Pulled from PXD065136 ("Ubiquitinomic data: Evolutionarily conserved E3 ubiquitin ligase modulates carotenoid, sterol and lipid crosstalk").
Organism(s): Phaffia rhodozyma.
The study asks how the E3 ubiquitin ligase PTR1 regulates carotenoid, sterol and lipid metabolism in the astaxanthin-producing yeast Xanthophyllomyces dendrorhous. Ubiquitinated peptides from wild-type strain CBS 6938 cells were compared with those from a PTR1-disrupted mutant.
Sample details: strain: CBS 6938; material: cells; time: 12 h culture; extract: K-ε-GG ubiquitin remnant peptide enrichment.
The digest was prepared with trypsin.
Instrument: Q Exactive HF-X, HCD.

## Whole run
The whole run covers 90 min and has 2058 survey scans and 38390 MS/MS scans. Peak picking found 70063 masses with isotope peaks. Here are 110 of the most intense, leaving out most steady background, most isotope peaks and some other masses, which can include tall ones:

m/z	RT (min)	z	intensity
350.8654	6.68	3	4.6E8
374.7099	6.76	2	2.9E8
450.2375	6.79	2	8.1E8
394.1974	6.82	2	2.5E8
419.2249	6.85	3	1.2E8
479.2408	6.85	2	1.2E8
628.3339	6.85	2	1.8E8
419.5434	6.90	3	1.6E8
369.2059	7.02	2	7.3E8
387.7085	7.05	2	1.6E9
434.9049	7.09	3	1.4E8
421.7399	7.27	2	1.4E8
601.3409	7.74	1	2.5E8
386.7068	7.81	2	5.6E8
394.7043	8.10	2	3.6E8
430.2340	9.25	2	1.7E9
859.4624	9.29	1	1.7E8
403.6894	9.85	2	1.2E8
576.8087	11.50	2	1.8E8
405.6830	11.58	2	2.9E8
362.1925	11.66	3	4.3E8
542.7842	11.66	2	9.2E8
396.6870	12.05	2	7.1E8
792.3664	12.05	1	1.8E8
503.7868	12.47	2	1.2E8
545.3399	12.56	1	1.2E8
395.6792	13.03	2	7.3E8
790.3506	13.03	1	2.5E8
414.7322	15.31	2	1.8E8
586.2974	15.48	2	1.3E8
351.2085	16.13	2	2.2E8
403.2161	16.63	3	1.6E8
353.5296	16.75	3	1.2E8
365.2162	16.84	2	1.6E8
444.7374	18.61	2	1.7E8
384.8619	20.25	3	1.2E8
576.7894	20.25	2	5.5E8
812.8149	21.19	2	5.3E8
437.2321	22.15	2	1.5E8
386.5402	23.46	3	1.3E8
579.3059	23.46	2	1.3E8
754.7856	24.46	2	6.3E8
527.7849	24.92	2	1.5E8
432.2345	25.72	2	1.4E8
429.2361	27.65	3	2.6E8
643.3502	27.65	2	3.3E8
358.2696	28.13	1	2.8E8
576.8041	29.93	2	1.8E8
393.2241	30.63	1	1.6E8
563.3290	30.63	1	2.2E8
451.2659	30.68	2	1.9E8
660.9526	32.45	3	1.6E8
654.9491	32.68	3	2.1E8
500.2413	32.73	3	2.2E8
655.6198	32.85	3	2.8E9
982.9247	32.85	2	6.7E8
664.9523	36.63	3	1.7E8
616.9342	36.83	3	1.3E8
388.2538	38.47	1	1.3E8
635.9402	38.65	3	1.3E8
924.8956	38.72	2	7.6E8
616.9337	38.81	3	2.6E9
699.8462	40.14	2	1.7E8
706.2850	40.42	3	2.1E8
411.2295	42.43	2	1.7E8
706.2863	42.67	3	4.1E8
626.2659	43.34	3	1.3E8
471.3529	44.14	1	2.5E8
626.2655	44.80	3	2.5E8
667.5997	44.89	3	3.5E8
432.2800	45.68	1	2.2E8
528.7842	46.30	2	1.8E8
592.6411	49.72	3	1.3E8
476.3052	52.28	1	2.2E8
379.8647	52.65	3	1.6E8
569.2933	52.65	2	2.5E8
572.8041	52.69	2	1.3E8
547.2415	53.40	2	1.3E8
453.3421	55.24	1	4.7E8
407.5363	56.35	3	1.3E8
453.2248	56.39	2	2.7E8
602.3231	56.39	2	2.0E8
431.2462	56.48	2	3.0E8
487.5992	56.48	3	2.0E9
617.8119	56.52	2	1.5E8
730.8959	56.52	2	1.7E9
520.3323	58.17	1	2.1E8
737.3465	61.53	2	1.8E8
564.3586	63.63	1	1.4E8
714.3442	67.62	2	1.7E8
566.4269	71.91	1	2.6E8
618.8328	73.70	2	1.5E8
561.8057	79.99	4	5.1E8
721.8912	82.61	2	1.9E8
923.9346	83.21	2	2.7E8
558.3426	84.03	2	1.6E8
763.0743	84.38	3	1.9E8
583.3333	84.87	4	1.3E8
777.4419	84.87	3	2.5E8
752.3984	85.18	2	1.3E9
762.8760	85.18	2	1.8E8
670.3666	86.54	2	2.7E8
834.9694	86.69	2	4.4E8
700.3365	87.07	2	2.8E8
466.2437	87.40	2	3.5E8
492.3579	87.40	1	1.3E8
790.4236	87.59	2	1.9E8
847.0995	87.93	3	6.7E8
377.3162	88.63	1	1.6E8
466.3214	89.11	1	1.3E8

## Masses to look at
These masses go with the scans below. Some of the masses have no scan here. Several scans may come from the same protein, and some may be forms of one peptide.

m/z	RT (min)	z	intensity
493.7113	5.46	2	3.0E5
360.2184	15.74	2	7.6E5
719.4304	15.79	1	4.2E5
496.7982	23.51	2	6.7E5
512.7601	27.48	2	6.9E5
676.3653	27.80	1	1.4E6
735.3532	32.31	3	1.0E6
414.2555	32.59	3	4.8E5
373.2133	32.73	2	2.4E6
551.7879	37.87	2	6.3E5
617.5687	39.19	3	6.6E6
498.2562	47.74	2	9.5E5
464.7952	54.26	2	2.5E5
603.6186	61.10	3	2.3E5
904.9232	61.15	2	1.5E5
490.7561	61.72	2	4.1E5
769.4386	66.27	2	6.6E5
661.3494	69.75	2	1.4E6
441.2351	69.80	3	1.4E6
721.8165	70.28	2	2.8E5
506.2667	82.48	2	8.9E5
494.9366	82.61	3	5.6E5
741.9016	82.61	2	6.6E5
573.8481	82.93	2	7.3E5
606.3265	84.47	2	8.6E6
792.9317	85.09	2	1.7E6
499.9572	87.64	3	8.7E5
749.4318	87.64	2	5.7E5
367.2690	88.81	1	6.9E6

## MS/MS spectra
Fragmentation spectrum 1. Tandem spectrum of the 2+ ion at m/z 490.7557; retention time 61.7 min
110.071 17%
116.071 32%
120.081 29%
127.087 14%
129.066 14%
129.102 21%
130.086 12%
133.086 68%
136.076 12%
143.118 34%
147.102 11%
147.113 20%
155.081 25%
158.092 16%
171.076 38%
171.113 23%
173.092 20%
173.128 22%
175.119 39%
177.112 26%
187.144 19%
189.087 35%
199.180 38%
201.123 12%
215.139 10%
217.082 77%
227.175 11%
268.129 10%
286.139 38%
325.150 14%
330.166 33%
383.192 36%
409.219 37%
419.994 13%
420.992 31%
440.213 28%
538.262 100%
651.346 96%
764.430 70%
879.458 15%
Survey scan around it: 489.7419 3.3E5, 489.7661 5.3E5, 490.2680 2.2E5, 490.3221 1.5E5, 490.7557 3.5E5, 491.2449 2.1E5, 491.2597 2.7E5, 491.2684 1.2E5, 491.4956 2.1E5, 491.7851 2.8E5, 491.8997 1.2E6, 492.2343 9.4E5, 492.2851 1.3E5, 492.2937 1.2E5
Best candidate: TDLLEAYR, confident
Protein: Molecular chaperone (DnaJ superfamily) (A0A0F7SRC8, Phaffia rhodozyma)
Annotation:
175.119  y1
409.219  y3
538.262  y4
651.346  y5
764.430  y6
879.458  y7
217.082  b2
330.166  b3
158.092  y1-NH3
189.087  a2
199.180  internal LL-CO
227.175  internal LL
136.076  Imm-Y

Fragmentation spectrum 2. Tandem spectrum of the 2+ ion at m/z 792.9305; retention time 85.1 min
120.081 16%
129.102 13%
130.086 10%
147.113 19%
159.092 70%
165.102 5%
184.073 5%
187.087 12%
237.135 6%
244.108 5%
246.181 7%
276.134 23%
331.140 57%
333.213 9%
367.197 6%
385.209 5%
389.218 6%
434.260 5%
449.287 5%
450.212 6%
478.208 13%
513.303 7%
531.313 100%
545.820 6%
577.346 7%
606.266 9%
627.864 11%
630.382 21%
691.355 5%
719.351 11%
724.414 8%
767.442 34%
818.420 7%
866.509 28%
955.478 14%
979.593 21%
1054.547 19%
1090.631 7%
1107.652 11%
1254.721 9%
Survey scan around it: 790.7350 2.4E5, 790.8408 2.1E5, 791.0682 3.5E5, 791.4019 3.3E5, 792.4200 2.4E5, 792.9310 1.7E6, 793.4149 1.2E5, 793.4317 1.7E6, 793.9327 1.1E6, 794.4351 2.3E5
Best candidate: SGWFQLVHVPTSVK, confident
Protein: Dolichyl-phosphate-mannose--protein mannosyltransferase (A0A0F7SGQ9, Phaffia rhodozyma)
Annotation:
147.113  y1
246.181  y2
333.213  y3
434.260  y4
531.313  y5
630.382  y6
767.442  y7
866.509  y8
979.593  y9
1107.652  y10
1254.721  y11
627.864  y11²⁺
331.140  b3
478.208  b4
606.266  b5
719.351  b6
818.420  b7
955.478  b8
1054.547  b9
129.102  y1-H2O
130.086  y1-NH3
513.303  y5-H2O
1090.631  y10-NH3
545.820  y10-NH3²⁺
450.212  a4
691.355  a6
237.135  internal VH
244.108  internal GW
276.134  internal FQ
385.209  internal VPTS
389.218  internal FQL
449.287  internal LVHV
120.081  Imm-F
159.092  Imm-W

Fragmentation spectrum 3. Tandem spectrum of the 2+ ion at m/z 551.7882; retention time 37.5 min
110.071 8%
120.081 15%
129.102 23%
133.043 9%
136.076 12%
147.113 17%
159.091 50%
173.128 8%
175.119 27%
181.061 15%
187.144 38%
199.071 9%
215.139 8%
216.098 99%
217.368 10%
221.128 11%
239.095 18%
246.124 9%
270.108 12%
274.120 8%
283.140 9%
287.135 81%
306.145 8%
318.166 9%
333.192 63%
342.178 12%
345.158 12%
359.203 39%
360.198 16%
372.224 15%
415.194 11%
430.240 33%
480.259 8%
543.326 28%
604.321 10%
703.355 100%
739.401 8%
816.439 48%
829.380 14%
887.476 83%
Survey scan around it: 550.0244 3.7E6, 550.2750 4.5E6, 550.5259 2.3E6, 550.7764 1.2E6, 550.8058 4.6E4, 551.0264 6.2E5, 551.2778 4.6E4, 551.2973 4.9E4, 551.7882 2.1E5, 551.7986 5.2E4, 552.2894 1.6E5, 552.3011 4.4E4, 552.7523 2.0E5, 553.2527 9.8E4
Best candidate: SQAIC(cam)LAPSR, confident
Protein: ATP-dependent RNA helicase DBP5 (A0A0F7SPH0, Phaffia rhodozyma)
Annotation:
175.119  y1
359.203  y3
430.240  y4
543.326  y5
703.355  y6
816.439  y7
887.476  y8
216.098  b2
287.135  b3
342.178  y3-NH3
199.071  b2-NH3
270.108  b3-NH3
274.120  internal IC(cam)
345.158  internal AIC(cam)
133.043  Imm-C(cam)

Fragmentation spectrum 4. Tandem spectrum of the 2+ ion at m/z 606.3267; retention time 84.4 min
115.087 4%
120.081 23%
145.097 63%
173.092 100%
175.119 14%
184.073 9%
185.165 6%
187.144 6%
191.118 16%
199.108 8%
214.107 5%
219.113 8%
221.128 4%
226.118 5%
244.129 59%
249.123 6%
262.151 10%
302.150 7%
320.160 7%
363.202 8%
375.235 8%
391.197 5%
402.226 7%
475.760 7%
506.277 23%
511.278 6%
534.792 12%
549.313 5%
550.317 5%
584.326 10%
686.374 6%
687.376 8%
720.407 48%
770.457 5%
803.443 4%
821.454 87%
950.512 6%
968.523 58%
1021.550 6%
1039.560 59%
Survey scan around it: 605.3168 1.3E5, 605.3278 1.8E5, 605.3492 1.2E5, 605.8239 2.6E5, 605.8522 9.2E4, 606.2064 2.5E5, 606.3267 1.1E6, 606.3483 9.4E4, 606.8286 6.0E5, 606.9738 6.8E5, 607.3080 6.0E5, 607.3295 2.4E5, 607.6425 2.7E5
Best candidate: TAAFTLTMLSR, confident
Protein: ATP-dependent RNA helicase DBP5 (A0A0F7SPH0, Phaffia rhodozyma)
Annotation:
175.119  y1
262.151  y2
375.235  y3
506.277  y4
720.407  y6
821.454  y7
968.523  y8
1039.560  y9
173.092  b2
244.129  b3
391.197  b4
803.443  y7-H2O
402.226  y7-H2O²⁺
475.760  y8-H2O²⁺
1021.550  y9-H2O
511.278  y9-H2O²⁺
226.118  b3-H2O
145.097  a2
363.202  a4
191.118  internal AF-CO
219.113  internal AF
221.128  internal FT-CO
249.123  internal FT
302.150  internal AFT-H2O
320.160  internal AFT
120.081  Imm-F

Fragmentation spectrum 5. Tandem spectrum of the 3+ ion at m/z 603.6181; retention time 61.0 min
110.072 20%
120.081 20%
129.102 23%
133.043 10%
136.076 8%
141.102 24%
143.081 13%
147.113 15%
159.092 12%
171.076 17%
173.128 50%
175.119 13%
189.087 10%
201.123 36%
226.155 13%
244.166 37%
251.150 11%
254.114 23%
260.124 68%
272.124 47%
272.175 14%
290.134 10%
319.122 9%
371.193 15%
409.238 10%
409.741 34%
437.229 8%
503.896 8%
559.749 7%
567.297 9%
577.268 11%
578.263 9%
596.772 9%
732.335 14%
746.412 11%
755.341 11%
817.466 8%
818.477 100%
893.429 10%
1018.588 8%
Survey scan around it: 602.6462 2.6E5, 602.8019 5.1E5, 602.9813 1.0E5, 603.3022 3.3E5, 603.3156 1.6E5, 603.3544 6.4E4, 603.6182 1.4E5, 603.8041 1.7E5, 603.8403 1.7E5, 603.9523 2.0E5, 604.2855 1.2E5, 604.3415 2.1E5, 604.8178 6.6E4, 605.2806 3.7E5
Best candidate: LWHLMHC(cam)VDAC(cam)AAPK, probable
Protein: Non-heme 11 kDa protein of cytochrome bc1 complex (A0A0F7SNS1, Phaffia rhodozyma)
Annotation:
147.113  y1
244.166  y2
732.335  y7
755.341  y13²⁺
503.896  y13³⁺
437.229  b3
596.772  b9²⁺
129.102  y1-H2O
226.155  y2-H2O
272.175  a2
409.238  a3
110.072  Imm-H
133.043  Imm-C(cam)
159.092  Imm-W

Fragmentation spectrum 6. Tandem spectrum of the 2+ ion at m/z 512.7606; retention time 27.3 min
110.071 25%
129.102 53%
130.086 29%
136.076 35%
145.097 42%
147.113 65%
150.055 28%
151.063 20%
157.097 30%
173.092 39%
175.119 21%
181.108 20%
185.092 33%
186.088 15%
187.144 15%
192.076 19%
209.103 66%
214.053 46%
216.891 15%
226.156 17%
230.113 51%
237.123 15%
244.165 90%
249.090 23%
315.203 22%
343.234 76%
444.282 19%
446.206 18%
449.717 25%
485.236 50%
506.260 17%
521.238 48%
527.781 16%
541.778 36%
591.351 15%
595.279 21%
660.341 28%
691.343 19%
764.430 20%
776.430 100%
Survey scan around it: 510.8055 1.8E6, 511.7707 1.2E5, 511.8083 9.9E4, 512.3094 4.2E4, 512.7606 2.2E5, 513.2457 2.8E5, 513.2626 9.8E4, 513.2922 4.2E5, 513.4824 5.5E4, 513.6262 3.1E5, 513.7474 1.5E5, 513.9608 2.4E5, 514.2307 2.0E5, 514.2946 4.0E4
Best candidate: TM(ox)GQFTPVK, confident
Protein: ATP-dependent RNA helicase DBP5 (A0A0F7SPH0, Phaffia rhodozyma)
Annotation:
147.113  y1
343.234  y3
444.282  y4
591.351  y5
776.430  y7
249.090  b2
129.102  y1-H2O
130.086  y1-NH3
185.092  b2-CH4SO

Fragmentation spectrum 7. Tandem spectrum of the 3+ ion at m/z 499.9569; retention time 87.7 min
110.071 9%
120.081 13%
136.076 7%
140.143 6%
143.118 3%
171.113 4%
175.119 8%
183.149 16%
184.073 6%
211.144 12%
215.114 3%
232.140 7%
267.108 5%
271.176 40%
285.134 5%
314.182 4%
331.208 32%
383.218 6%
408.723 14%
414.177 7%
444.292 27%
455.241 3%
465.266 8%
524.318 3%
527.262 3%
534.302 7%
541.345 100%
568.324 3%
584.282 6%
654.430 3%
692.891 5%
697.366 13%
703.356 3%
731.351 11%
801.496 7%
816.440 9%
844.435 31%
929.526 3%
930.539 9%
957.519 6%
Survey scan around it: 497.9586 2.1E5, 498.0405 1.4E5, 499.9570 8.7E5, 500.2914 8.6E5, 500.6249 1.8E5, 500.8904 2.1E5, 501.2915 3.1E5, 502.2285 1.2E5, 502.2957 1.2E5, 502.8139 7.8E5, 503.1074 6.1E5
Best candidate: LGLFHEFIPLVGR, confident
Protein: acireductone dioxygenase (Fe(2+)-requiring) (A0A0F7SSG8, Phaffia rhodozyma)
Annotation:
175.119  y1
232.140  y2
331.208  y3
444.292  y4
541.345  y5
271.176  y5²⁺
654.430  y6
801.496  y7
930.539  y8
534.302  y9²⁺
692.891  y12²⁺
171.113  b2
568.324  b5
697.366  b6
844.435  b7
957.519  b8
215.114  y2-NH3
314.182  y3-NH3
524.318  y5-NH3
143.118  a2
816.440  a7
929.526  a8
183.149  internal IP-CO
211.144  internal IP
267.108  internal HE
285.134  internal FH
414.177  internal FHE
455.241  internal GLFH
527.262  internal LFHE
110.071  Imm-H
120.081  Imm-F

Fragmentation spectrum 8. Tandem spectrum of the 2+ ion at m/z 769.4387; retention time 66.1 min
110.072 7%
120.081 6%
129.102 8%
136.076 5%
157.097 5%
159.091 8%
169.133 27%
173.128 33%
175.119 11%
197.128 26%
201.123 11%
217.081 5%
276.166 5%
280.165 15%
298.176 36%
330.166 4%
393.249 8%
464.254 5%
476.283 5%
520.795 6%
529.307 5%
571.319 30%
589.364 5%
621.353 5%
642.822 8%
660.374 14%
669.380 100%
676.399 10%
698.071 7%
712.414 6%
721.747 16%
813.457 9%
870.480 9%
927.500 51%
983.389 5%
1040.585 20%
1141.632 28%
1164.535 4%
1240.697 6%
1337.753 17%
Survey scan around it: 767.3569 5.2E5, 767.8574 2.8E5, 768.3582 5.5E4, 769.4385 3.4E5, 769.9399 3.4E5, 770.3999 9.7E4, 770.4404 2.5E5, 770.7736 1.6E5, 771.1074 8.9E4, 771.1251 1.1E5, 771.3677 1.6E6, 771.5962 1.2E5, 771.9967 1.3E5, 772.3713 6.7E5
Best candidate: SIPVTLGGHSLTVTR, confident
Protein: Elongator complex protein 2 (A0A0F7SM53, Phaffia rhodozyma)
Annotation:
175.119  y1
276.166  y2
476.283  y4
589.364  y5
676.399  y6
813.457  y7
870.480  y8
927.500  y9
464.254  y9²⁺
1040.585  y10
520.795  y10²⁺
1141.632  y11
571.319  y11²⁺
1240.697  y12
1337.753  y13
669.380  y13²⁺
201.123  b2
298.176  b3
660.374  y13-H2O²⁺
280.165  b3-H2O
173.128  a2
169.133  internal PV-CO
197.128  internal PV
110.072  Imm-H

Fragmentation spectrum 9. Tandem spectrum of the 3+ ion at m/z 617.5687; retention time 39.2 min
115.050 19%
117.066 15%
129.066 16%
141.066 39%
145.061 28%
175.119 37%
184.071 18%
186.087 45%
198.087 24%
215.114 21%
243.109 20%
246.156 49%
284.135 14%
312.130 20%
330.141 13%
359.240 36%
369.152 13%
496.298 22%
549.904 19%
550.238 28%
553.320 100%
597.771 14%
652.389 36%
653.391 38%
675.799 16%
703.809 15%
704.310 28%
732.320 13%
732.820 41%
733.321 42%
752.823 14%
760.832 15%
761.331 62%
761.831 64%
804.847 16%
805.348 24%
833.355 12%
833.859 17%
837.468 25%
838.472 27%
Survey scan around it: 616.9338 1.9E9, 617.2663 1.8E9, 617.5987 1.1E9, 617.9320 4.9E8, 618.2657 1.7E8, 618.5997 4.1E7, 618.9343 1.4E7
Best candidate: unidentified

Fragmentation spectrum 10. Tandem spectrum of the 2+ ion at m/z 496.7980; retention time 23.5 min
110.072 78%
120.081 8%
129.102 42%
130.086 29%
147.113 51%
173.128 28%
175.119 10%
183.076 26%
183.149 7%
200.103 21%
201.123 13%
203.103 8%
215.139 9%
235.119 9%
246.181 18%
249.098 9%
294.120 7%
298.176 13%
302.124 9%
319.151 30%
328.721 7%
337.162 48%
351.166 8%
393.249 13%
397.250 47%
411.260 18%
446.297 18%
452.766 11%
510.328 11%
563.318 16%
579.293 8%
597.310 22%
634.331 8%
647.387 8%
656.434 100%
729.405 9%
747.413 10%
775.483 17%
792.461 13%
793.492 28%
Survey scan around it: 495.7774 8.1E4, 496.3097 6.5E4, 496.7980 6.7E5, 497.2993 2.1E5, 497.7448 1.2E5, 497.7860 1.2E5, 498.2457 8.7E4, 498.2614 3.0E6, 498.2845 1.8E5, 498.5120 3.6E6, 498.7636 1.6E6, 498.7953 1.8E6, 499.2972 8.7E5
Best candidate: AQHPISIVK, confident
Protein: Elongation factor Ts, mitochondrial (TSF1, A0A0F7SVQ7, Phaffia rhodozyma)
Annotation:
147.113  y1
246.181  y2
446.297  y4
656.434  y6
328.721  y6²⁺
793.492  y7
397.250  y7²⁺
200.103  b2
337.162  b3
634.331  b6
747.413  b7
129.102  y1-H2O
130.086  y1-NH3
215.139  y4-NH3²⁺
775.483  y7-H2O
452.766  y8-NH3²⁺
183.076  b2-NH3
319.151  b3-H2O
729.405  b7-H2O
173.128  internal IS-CO
201.123  internal IS
235.119  internal HP
298.176  internal PIS
411.260  internal PISI
510.328  internal PISIV
110.072  Imm-H

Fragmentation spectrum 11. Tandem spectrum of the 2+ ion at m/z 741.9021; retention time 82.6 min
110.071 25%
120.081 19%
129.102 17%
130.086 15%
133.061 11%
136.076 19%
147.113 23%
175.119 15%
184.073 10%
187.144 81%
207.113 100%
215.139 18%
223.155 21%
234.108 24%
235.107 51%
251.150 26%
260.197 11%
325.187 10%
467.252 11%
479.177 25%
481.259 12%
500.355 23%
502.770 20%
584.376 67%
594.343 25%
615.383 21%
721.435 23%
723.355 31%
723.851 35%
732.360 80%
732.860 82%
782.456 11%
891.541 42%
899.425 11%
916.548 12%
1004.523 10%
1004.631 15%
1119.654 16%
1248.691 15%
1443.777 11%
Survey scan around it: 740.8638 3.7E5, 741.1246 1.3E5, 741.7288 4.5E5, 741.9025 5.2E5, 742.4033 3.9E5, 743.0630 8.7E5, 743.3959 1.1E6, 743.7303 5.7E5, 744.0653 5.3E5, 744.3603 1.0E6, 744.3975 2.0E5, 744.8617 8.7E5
Best candidate: SFEDLGLHPNLLK, confident
Protein: ATP-dependent RNA helicase DBP5 (A0A0F7SPH0, Phaffia rhodozyma)
Annotation:
147.113  y1
260.197  y2
584.376  y5
721.435  y6
891.541  y8
1004.631  y9
1119.654  y10
1248.691  y11
235.107  b2
479.177  b4
899.425  b8
129.102  y1-H2O
130.086  y1-NH3
207.113  a2
223.155  internal LH-CO
251.150  internal LH
325.187  internal PNL
110.071  Imm-H
120.081  Imm-F

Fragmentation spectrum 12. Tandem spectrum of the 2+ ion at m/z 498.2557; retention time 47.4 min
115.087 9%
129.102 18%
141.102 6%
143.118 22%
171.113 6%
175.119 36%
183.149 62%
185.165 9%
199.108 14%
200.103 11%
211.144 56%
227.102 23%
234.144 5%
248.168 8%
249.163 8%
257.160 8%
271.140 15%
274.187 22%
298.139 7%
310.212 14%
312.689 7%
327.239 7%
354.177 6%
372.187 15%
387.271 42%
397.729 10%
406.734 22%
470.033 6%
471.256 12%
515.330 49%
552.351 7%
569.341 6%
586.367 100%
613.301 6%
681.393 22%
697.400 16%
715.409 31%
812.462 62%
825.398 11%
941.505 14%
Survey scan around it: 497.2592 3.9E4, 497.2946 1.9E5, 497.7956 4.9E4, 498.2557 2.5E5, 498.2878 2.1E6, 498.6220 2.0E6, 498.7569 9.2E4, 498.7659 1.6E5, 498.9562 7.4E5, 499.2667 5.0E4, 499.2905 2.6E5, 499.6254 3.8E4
Best candidate: not identified

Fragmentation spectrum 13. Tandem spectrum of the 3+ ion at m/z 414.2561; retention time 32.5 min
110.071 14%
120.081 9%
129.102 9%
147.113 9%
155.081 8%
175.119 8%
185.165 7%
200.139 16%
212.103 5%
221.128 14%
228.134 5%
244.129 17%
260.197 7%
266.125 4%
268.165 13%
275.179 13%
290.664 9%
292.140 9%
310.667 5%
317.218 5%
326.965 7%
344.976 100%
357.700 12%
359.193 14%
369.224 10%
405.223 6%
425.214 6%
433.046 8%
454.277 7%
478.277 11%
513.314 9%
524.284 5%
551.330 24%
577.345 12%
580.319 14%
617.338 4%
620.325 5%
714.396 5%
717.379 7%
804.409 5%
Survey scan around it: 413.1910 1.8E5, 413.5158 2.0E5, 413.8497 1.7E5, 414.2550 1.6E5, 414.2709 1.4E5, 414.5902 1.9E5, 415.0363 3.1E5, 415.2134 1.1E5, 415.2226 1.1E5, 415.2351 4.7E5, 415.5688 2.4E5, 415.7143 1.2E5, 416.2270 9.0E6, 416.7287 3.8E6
Best candidate: LVHQVLPGHLK, confident
Protein: Elongator complex protein 2 (A0A0F7SM53, Phaffia rhodozyma)
Annotation:
147.113  y1
260.197  y2
454.277  y4
551.330  y5
478.277  b4
577.345  b5
129.102  y1-H2O
185.165  a2
110.071  Imm-H

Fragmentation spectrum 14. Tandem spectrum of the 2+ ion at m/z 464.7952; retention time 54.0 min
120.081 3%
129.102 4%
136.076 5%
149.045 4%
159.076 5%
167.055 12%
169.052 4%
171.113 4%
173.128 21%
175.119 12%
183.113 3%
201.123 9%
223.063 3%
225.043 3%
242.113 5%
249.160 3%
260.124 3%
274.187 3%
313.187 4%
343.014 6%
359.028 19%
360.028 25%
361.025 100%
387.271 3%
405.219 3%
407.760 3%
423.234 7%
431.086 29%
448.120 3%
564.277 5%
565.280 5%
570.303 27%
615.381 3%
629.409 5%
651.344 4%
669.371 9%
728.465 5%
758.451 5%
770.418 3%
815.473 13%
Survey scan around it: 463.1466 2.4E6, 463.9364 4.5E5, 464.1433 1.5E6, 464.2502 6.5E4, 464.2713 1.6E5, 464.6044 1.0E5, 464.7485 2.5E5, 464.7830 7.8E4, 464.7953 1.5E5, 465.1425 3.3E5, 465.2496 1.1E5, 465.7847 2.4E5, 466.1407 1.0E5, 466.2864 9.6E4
Best candidate: SLLIQVQK, probable
Protein: Nuclear control of ATP synthase 2 (A0A0F7SGB7, Phaffia rhodozyma)
Annotation:
615.381  y5
728.465  y6
201.123  b2
129.102  y1-H2O
183.113  b2-H2O
173.128  a2
Likely co-fragmented peptide: TGTVFFTR, charge 2, m/z 464.75; its peaks: b2 159.076, y1 175.119, b3 260.124, y3 423.234, y4 570.303, y5 669.371, y6 770.418

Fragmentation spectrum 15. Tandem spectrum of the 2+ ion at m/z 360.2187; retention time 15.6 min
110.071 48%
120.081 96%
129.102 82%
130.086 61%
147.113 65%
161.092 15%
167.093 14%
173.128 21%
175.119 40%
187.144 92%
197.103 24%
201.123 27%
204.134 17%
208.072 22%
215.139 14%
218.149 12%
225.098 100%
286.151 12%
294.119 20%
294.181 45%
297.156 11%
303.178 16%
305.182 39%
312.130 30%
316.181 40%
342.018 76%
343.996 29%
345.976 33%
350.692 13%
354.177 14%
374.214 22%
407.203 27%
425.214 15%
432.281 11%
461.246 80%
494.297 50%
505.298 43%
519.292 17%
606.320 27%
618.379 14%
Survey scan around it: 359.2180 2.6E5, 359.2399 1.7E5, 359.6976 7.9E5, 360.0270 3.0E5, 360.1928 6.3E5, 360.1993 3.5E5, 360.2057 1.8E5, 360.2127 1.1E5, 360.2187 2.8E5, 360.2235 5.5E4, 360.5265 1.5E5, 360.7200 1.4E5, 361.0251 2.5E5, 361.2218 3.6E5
Best candidate: TSVTIAK, probable
Protein: non-specific serine/threonine protein kinase (A0A0F7SMH2, Phaffia rhodozyma)
Annotation:
147.113  y1
218.149  y2
432.281  y4
618.379  y6
129.102  y1-H2O
130.086  y1-NH3
201.123  y2-NH3
161.092  a2

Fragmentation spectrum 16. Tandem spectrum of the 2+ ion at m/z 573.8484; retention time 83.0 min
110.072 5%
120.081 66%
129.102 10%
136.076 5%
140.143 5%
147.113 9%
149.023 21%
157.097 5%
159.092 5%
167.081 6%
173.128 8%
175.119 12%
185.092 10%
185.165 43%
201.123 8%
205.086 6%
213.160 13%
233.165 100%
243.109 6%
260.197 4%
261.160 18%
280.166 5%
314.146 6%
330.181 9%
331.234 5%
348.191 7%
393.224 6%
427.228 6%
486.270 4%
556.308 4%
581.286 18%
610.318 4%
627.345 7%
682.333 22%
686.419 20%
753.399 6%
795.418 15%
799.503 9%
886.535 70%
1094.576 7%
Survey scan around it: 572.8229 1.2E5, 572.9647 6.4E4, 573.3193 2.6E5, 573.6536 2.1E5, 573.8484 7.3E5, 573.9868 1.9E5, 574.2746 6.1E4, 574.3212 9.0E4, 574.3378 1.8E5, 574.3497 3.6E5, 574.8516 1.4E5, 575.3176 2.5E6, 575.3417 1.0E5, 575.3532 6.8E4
Best candidate: FISLINQAIK, confident
Protein: Molecular chaperone (DnaJ superfamily) (A0A0F7SRC8, Phaffia rhodozyma)
Annotation:
147.113  y1
260.197  y2
331.234  y3
686.419  y6
799.503  y7
886.535  y8
261.160  b2
348.191  b3
129.102  y1-H2O
556.308  y5-NH3
330.181  b3-H2O
233.165  a2
173.128  internal IS-CO
201.123  internal IS
243.109  internal NQ
314.146  internal NQA
427.228  internal INQA
120.081  Imm-F

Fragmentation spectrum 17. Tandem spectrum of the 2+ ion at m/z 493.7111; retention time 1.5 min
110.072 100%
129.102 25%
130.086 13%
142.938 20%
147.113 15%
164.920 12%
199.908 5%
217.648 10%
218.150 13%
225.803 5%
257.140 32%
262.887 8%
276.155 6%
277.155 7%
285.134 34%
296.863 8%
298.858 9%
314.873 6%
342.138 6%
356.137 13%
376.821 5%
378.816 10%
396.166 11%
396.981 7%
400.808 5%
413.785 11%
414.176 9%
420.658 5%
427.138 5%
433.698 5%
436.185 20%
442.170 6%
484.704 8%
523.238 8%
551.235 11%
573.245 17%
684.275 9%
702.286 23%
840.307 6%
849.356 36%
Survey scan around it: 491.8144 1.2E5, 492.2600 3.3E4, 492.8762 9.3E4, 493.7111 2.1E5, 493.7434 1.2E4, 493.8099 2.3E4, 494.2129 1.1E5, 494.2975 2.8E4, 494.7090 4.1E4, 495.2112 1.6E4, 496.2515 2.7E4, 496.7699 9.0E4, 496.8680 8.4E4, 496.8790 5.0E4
Best candidate: HFEHC(cam)EK, confident
Protein: Non-heme 11 kDa protein of cytochrome bc1 complex (A0A0F7SNS1, Phaffia rhodozyma)
Annotation:
147.113  y1
276.155  y2
436.185  y3
573.245  y4
702.286  y5
849.356  y6
285.134  b2
414.176  b3
551.235  b4
356.137  b5²⁺
840.307  b6
420.658  b6²⁺
129.102  y1-H2O
130.086  y1-NH3
684.275  y5-H2O
396.166  b3-H2O
257.140  a2
523.238  a4
484.704  p-H2O²⁺
427.138  internal EHC(cam)
110.072  Imm-H

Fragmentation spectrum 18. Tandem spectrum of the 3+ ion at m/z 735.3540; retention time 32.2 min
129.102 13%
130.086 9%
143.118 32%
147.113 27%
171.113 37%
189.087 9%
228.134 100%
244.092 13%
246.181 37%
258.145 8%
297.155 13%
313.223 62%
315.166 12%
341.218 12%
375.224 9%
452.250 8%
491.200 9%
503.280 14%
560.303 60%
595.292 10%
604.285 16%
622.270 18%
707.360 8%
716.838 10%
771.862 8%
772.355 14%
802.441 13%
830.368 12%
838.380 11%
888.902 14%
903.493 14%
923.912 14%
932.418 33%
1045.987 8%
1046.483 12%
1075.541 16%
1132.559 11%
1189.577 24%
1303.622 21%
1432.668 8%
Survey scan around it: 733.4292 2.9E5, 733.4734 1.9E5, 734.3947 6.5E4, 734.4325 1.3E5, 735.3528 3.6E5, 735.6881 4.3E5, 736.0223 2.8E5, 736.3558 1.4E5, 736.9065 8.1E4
Best candidate: LGGLSTDQENGGGDTK(gg)GGAEVK, confident
Protein: ATP-dependent RNA helicase DBP5 (A0A0F7SPH0, Phaffia rhodozyma)
Annotation:
147.113  y1
246.181  y2
375.224  y3
503.280  y5
560.303  y6
802.441  y7
903.493  y8
452.250  y8²⁺
1075.541  y10
1132.559  y11
1189.577  y12
595.292  y12²⁺
1303.622  y13
1432.668  y14
716.838  y14²⁺
838.380  y16²⁺
888.902  y17²⁺
932.418  y18²⁺
1045.987  y21²⁺
171.113  b2
228.134  b3
341.218  b4
129.102  y1-H2O
130.086  y1-NH3
771.862  y15-H2O²⁺
772.355  y15-NH3²⁺
923.912  y18-NH3²⁺
143.118  a2
313.223  a4
189.087  internal ST
244.092  internal DQ
258.145  internal GLS
315.166  internal GGLS
1046.483  y21²⁺ isotope

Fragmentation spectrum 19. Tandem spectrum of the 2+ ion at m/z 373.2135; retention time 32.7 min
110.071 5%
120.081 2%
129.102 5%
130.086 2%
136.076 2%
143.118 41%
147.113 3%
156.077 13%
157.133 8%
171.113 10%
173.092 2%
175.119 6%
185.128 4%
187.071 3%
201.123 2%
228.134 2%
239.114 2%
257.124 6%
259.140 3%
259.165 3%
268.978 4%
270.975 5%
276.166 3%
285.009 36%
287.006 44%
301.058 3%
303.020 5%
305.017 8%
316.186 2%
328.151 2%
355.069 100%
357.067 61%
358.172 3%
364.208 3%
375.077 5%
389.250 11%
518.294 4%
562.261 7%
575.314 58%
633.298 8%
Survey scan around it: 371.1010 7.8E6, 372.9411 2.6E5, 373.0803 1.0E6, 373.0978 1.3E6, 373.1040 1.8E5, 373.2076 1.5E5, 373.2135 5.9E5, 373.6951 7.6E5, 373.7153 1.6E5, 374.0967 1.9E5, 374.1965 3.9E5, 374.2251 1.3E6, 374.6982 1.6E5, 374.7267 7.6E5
Best candidate: GLGELTR, possible; alternatively GIGELTR, possible
Protein: DsRNA-activated protein kinase inhibitor P58, contains TPR and DnaJ domains (A0A0F7SVP3, Phaffia rhodozyma), if the peptide is right
Annotation, assuming the first:
175.119  y1
276.166  y2
389.250  y3
518.294  y4
575.314  y5
171.113  b2
228.134  b3
259.140  y2-NH3
143.118  a2
364.208  p-H2O²⁺

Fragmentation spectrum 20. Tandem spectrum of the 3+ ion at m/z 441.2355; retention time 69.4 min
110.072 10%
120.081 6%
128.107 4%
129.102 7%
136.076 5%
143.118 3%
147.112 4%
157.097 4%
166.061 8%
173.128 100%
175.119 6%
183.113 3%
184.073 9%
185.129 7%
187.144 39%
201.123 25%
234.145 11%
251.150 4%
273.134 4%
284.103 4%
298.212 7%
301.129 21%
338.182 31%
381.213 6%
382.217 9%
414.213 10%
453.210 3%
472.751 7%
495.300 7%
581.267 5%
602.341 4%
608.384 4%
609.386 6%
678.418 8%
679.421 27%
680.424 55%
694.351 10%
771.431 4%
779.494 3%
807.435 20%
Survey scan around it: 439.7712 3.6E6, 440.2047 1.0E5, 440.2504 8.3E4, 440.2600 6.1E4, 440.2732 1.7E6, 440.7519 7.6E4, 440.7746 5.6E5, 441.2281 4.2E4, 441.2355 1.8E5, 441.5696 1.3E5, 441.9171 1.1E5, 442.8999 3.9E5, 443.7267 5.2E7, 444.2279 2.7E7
Best candidate: TIYHLLQDYR, confident
Protein: non-specific serine/threonine protein kinase (A0A0F7SMH2, Phaffia rhodozyma)
Annotation:
175.119  y1
338.182  y2
453.210  y3
581.267  y4
694.351  y5
807.435  y6
472.751  y7²⁺
187.144  a2
414.213  internal IYH
110.072  Imm-H
136.076  Imm-Y

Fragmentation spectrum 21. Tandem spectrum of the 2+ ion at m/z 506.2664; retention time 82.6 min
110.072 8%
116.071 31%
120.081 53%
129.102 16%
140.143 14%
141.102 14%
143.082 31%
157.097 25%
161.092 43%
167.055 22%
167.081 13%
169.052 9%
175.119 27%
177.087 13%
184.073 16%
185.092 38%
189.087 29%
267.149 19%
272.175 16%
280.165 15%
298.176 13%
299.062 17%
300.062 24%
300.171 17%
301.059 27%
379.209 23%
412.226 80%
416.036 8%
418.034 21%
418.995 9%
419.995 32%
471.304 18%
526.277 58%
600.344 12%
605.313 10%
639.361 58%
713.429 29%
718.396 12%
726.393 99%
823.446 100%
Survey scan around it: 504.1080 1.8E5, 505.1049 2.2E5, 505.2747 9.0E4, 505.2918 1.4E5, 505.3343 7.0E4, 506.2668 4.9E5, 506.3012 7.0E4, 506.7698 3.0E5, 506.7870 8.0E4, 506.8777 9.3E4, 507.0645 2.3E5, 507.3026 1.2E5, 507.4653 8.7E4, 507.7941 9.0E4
Best candidate: STPSLFGFR, confident
Protein: Nuclear control of ATP synthase 2 (A0A0F7SGB7, Phaffia rhodozyma)
Annotation:
175.119  y1
379.209  y3
526.277  y4
639.361  y5
726.393  y6
823.446  y7
412.226  y7²⁺
189.087  b2
161.092  a2
157.097  internal PS-CO
167.081  internal PS-H2O
185.092  internal PS
280.165  internal PSL-H2O
298.176  internal PSL
120.081  Imm-F

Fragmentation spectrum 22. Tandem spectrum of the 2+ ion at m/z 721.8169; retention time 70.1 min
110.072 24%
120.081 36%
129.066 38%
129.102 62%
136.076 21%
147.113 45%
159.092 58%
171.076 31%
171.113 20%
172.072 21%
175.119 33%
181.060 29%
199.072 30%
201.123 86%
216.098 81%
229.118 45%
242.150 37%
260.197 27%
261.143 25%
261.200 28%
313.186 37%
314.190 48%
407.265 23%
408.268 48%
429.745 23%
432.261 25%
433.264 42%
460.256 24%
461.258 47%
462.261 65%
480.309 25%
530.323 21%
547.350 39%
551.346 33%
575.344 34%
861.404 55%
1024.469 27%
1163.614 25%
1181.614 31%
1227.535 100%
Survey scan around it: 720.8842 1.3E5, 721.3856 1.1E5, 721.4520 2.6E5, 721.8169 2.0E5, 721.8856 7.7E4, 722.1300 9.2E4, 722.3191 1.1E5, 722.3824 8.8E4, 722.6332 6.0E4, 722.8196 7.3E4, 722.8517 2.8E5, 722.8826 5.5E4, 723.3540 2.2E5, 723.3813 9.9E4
Best candidate: none found

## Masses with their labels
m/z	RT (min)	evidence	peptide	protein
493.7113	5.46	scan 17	HFEHC(cam)EK	Non-heme 11 kDa protein of cytochrome bc1 complex (A0A0F7SNS1)
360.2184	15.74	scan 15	TSVTIAK	non-specific serine/threonine protein kinase (A0A0F7SMH2)
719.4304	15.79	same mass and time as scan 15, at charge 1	TSVTIAK	non-specific serine/threonine protein kinase (A0A0F7SMH2)
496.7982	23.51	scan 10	AQHPISIVK	TSF1
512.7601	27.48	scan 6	TM(ox)GQFTPVK	ATP-dependent RNA helicase DBP5 (A0A0F7SPH0)
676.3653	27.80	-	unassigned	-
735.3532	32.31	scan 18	LGGLSTDQENGGGDTK(gg)GGAEVK	ATP-dependent RNA helicase DBP5 (A0A0F7SPH0)
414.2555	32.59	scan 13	LVHQVLPGHLK	Elongator complex protein 2 (A0A0F7SM53)
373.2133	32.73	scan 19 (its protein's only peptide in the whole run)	GLGELTR (only a guess)	DsRNA-activated protein kinase inhibitor P58, contains TPR and DnaJ domains (A0A0F7SVP3), if the peptide is right (rests on one peptide)
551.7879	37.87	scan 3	SQAIC(cam)LAPSR	ATP-dependent RNA helicase DBP5 (A0A0F7SPH0)
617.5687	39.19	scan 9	unassigned	-
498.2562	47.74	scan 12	unassigned	-
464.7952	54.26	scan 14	SLLIQVQK	Nuclear control of ATP synthase 2 (A0A0F7SGB7)
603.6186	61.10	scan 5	LWHLMHC(cam)VDAC(cam)AAPK	Non-heme 11 kDa protein of cytochrome bc1 complex (A0A0F7SNS1)
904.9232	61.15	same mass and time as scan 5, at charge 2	LWHLMHC(cam)VDAC(cam)AAPK	Non-heme 11 kDa protein of cytochrome bc1 complex (A0A0F7SNS1)
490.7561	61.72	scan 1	TDLLEAYR	Molecular chaperone (DnaJ superfamily) (A0A0F7SRC8)
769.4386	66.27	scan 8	SIPVTLGGHSLTVTR	Elongator complex protein 2 (A0A0F7SM53)
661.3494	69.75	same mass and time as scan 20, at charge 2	TIYHLLQDYR	non-specific serine/threonine protein kinase (A0A0F7SMH2)
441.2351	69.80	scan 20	TIYHLLQDYR	non-specific serine/threonine protein kinase (A0A0F7SMH2)
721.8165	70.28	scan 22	unassigned	-
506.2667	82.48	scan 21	STPSLFGFR	Nuclear control of ATP synthase 2 (A0A0F7SGB7)
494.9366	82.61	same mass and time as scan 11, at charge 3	SFEDLGLHPNLLK	ATP-dependent RNA helicase DBP5 (A0A0F7SPH0)
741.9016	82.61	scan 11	SFEDLGLHPNLLK	ATP-dependent RNA helicase DBP5 (A0A0F7SPH0)
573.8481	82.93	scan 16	FISLINQAIK	Molecular chaperone (DnaJ superfamily) (A0A0F7SRC8)
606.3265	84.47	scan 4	TAAFTLTMLSR	ATP-dependent RNA helicase DBP5 (A0A0F7SPH0)
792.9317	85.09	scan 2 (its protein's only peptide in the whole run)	SGWFQLVHVPTSVK	Dolichyl-phosphate-mannose--protein mannosyltransferase (A0A0F7SGQ9) (rests on one peptide)
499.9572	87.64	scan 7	LGLFHEFIPLVGR	acireductone dioxygenase (Fe(2+)-requiring) (A0A0F7SSG8)
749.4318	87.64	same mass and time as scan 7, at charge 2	LGLFHEFIPLVGR	acireductone dioxygenase (Fe(2+)-requiring) (A0A0F7SSG8)
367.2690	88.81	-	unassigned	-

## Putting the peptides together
- Scans 1 and 16: 2 peptides of Molecular chaperone (DnaJ superfamily) (A0A0F7SRC8, Phaffia rhodozyma). These scans cover residues 136-143 and 167-176 of its 340 residues.
- Scans 3, 4, 6, 11 and 18: 5 peptides of ATP-dependent RNA helicase DBP5 (A0A0F7SPH0, Phaffia rhodozyma). These scans cover residues 92-113, 154-166, 206-216, 224-233 and 245-253 of its 543 residues.
- Scans 5 and 17: 2 peptides of Non-heme 11 kDa protein of cytochrome bc1 complex (A0A0F7SNS1, Phaffia rhodozyma). These scans cover residues 87-93 and 110-124 of its 130 residues.
- Scans 8 and 13: 2 peptides of Elongator complex protein 2 (A0A0F7SM53, Phaffia rhodozyma). These scans cover residues 51-61 and 708-722 of its 915 residues.
- Scans 14 and 21: 2 peptides of Nuclear control of ATP synthase 2 (A0A0F7SGB7, Phaffia rhodozyma). These scans cover residues 192-200 and 459-466 of its 632 residues.
- Scans 15 and 20: 2 peptides of non-specific serine/threonine protein kinase (A0A0F7SMH2, Phaffia rhodozyma). These scans cover residues 456-465 and 538-544 of its 1122 residues.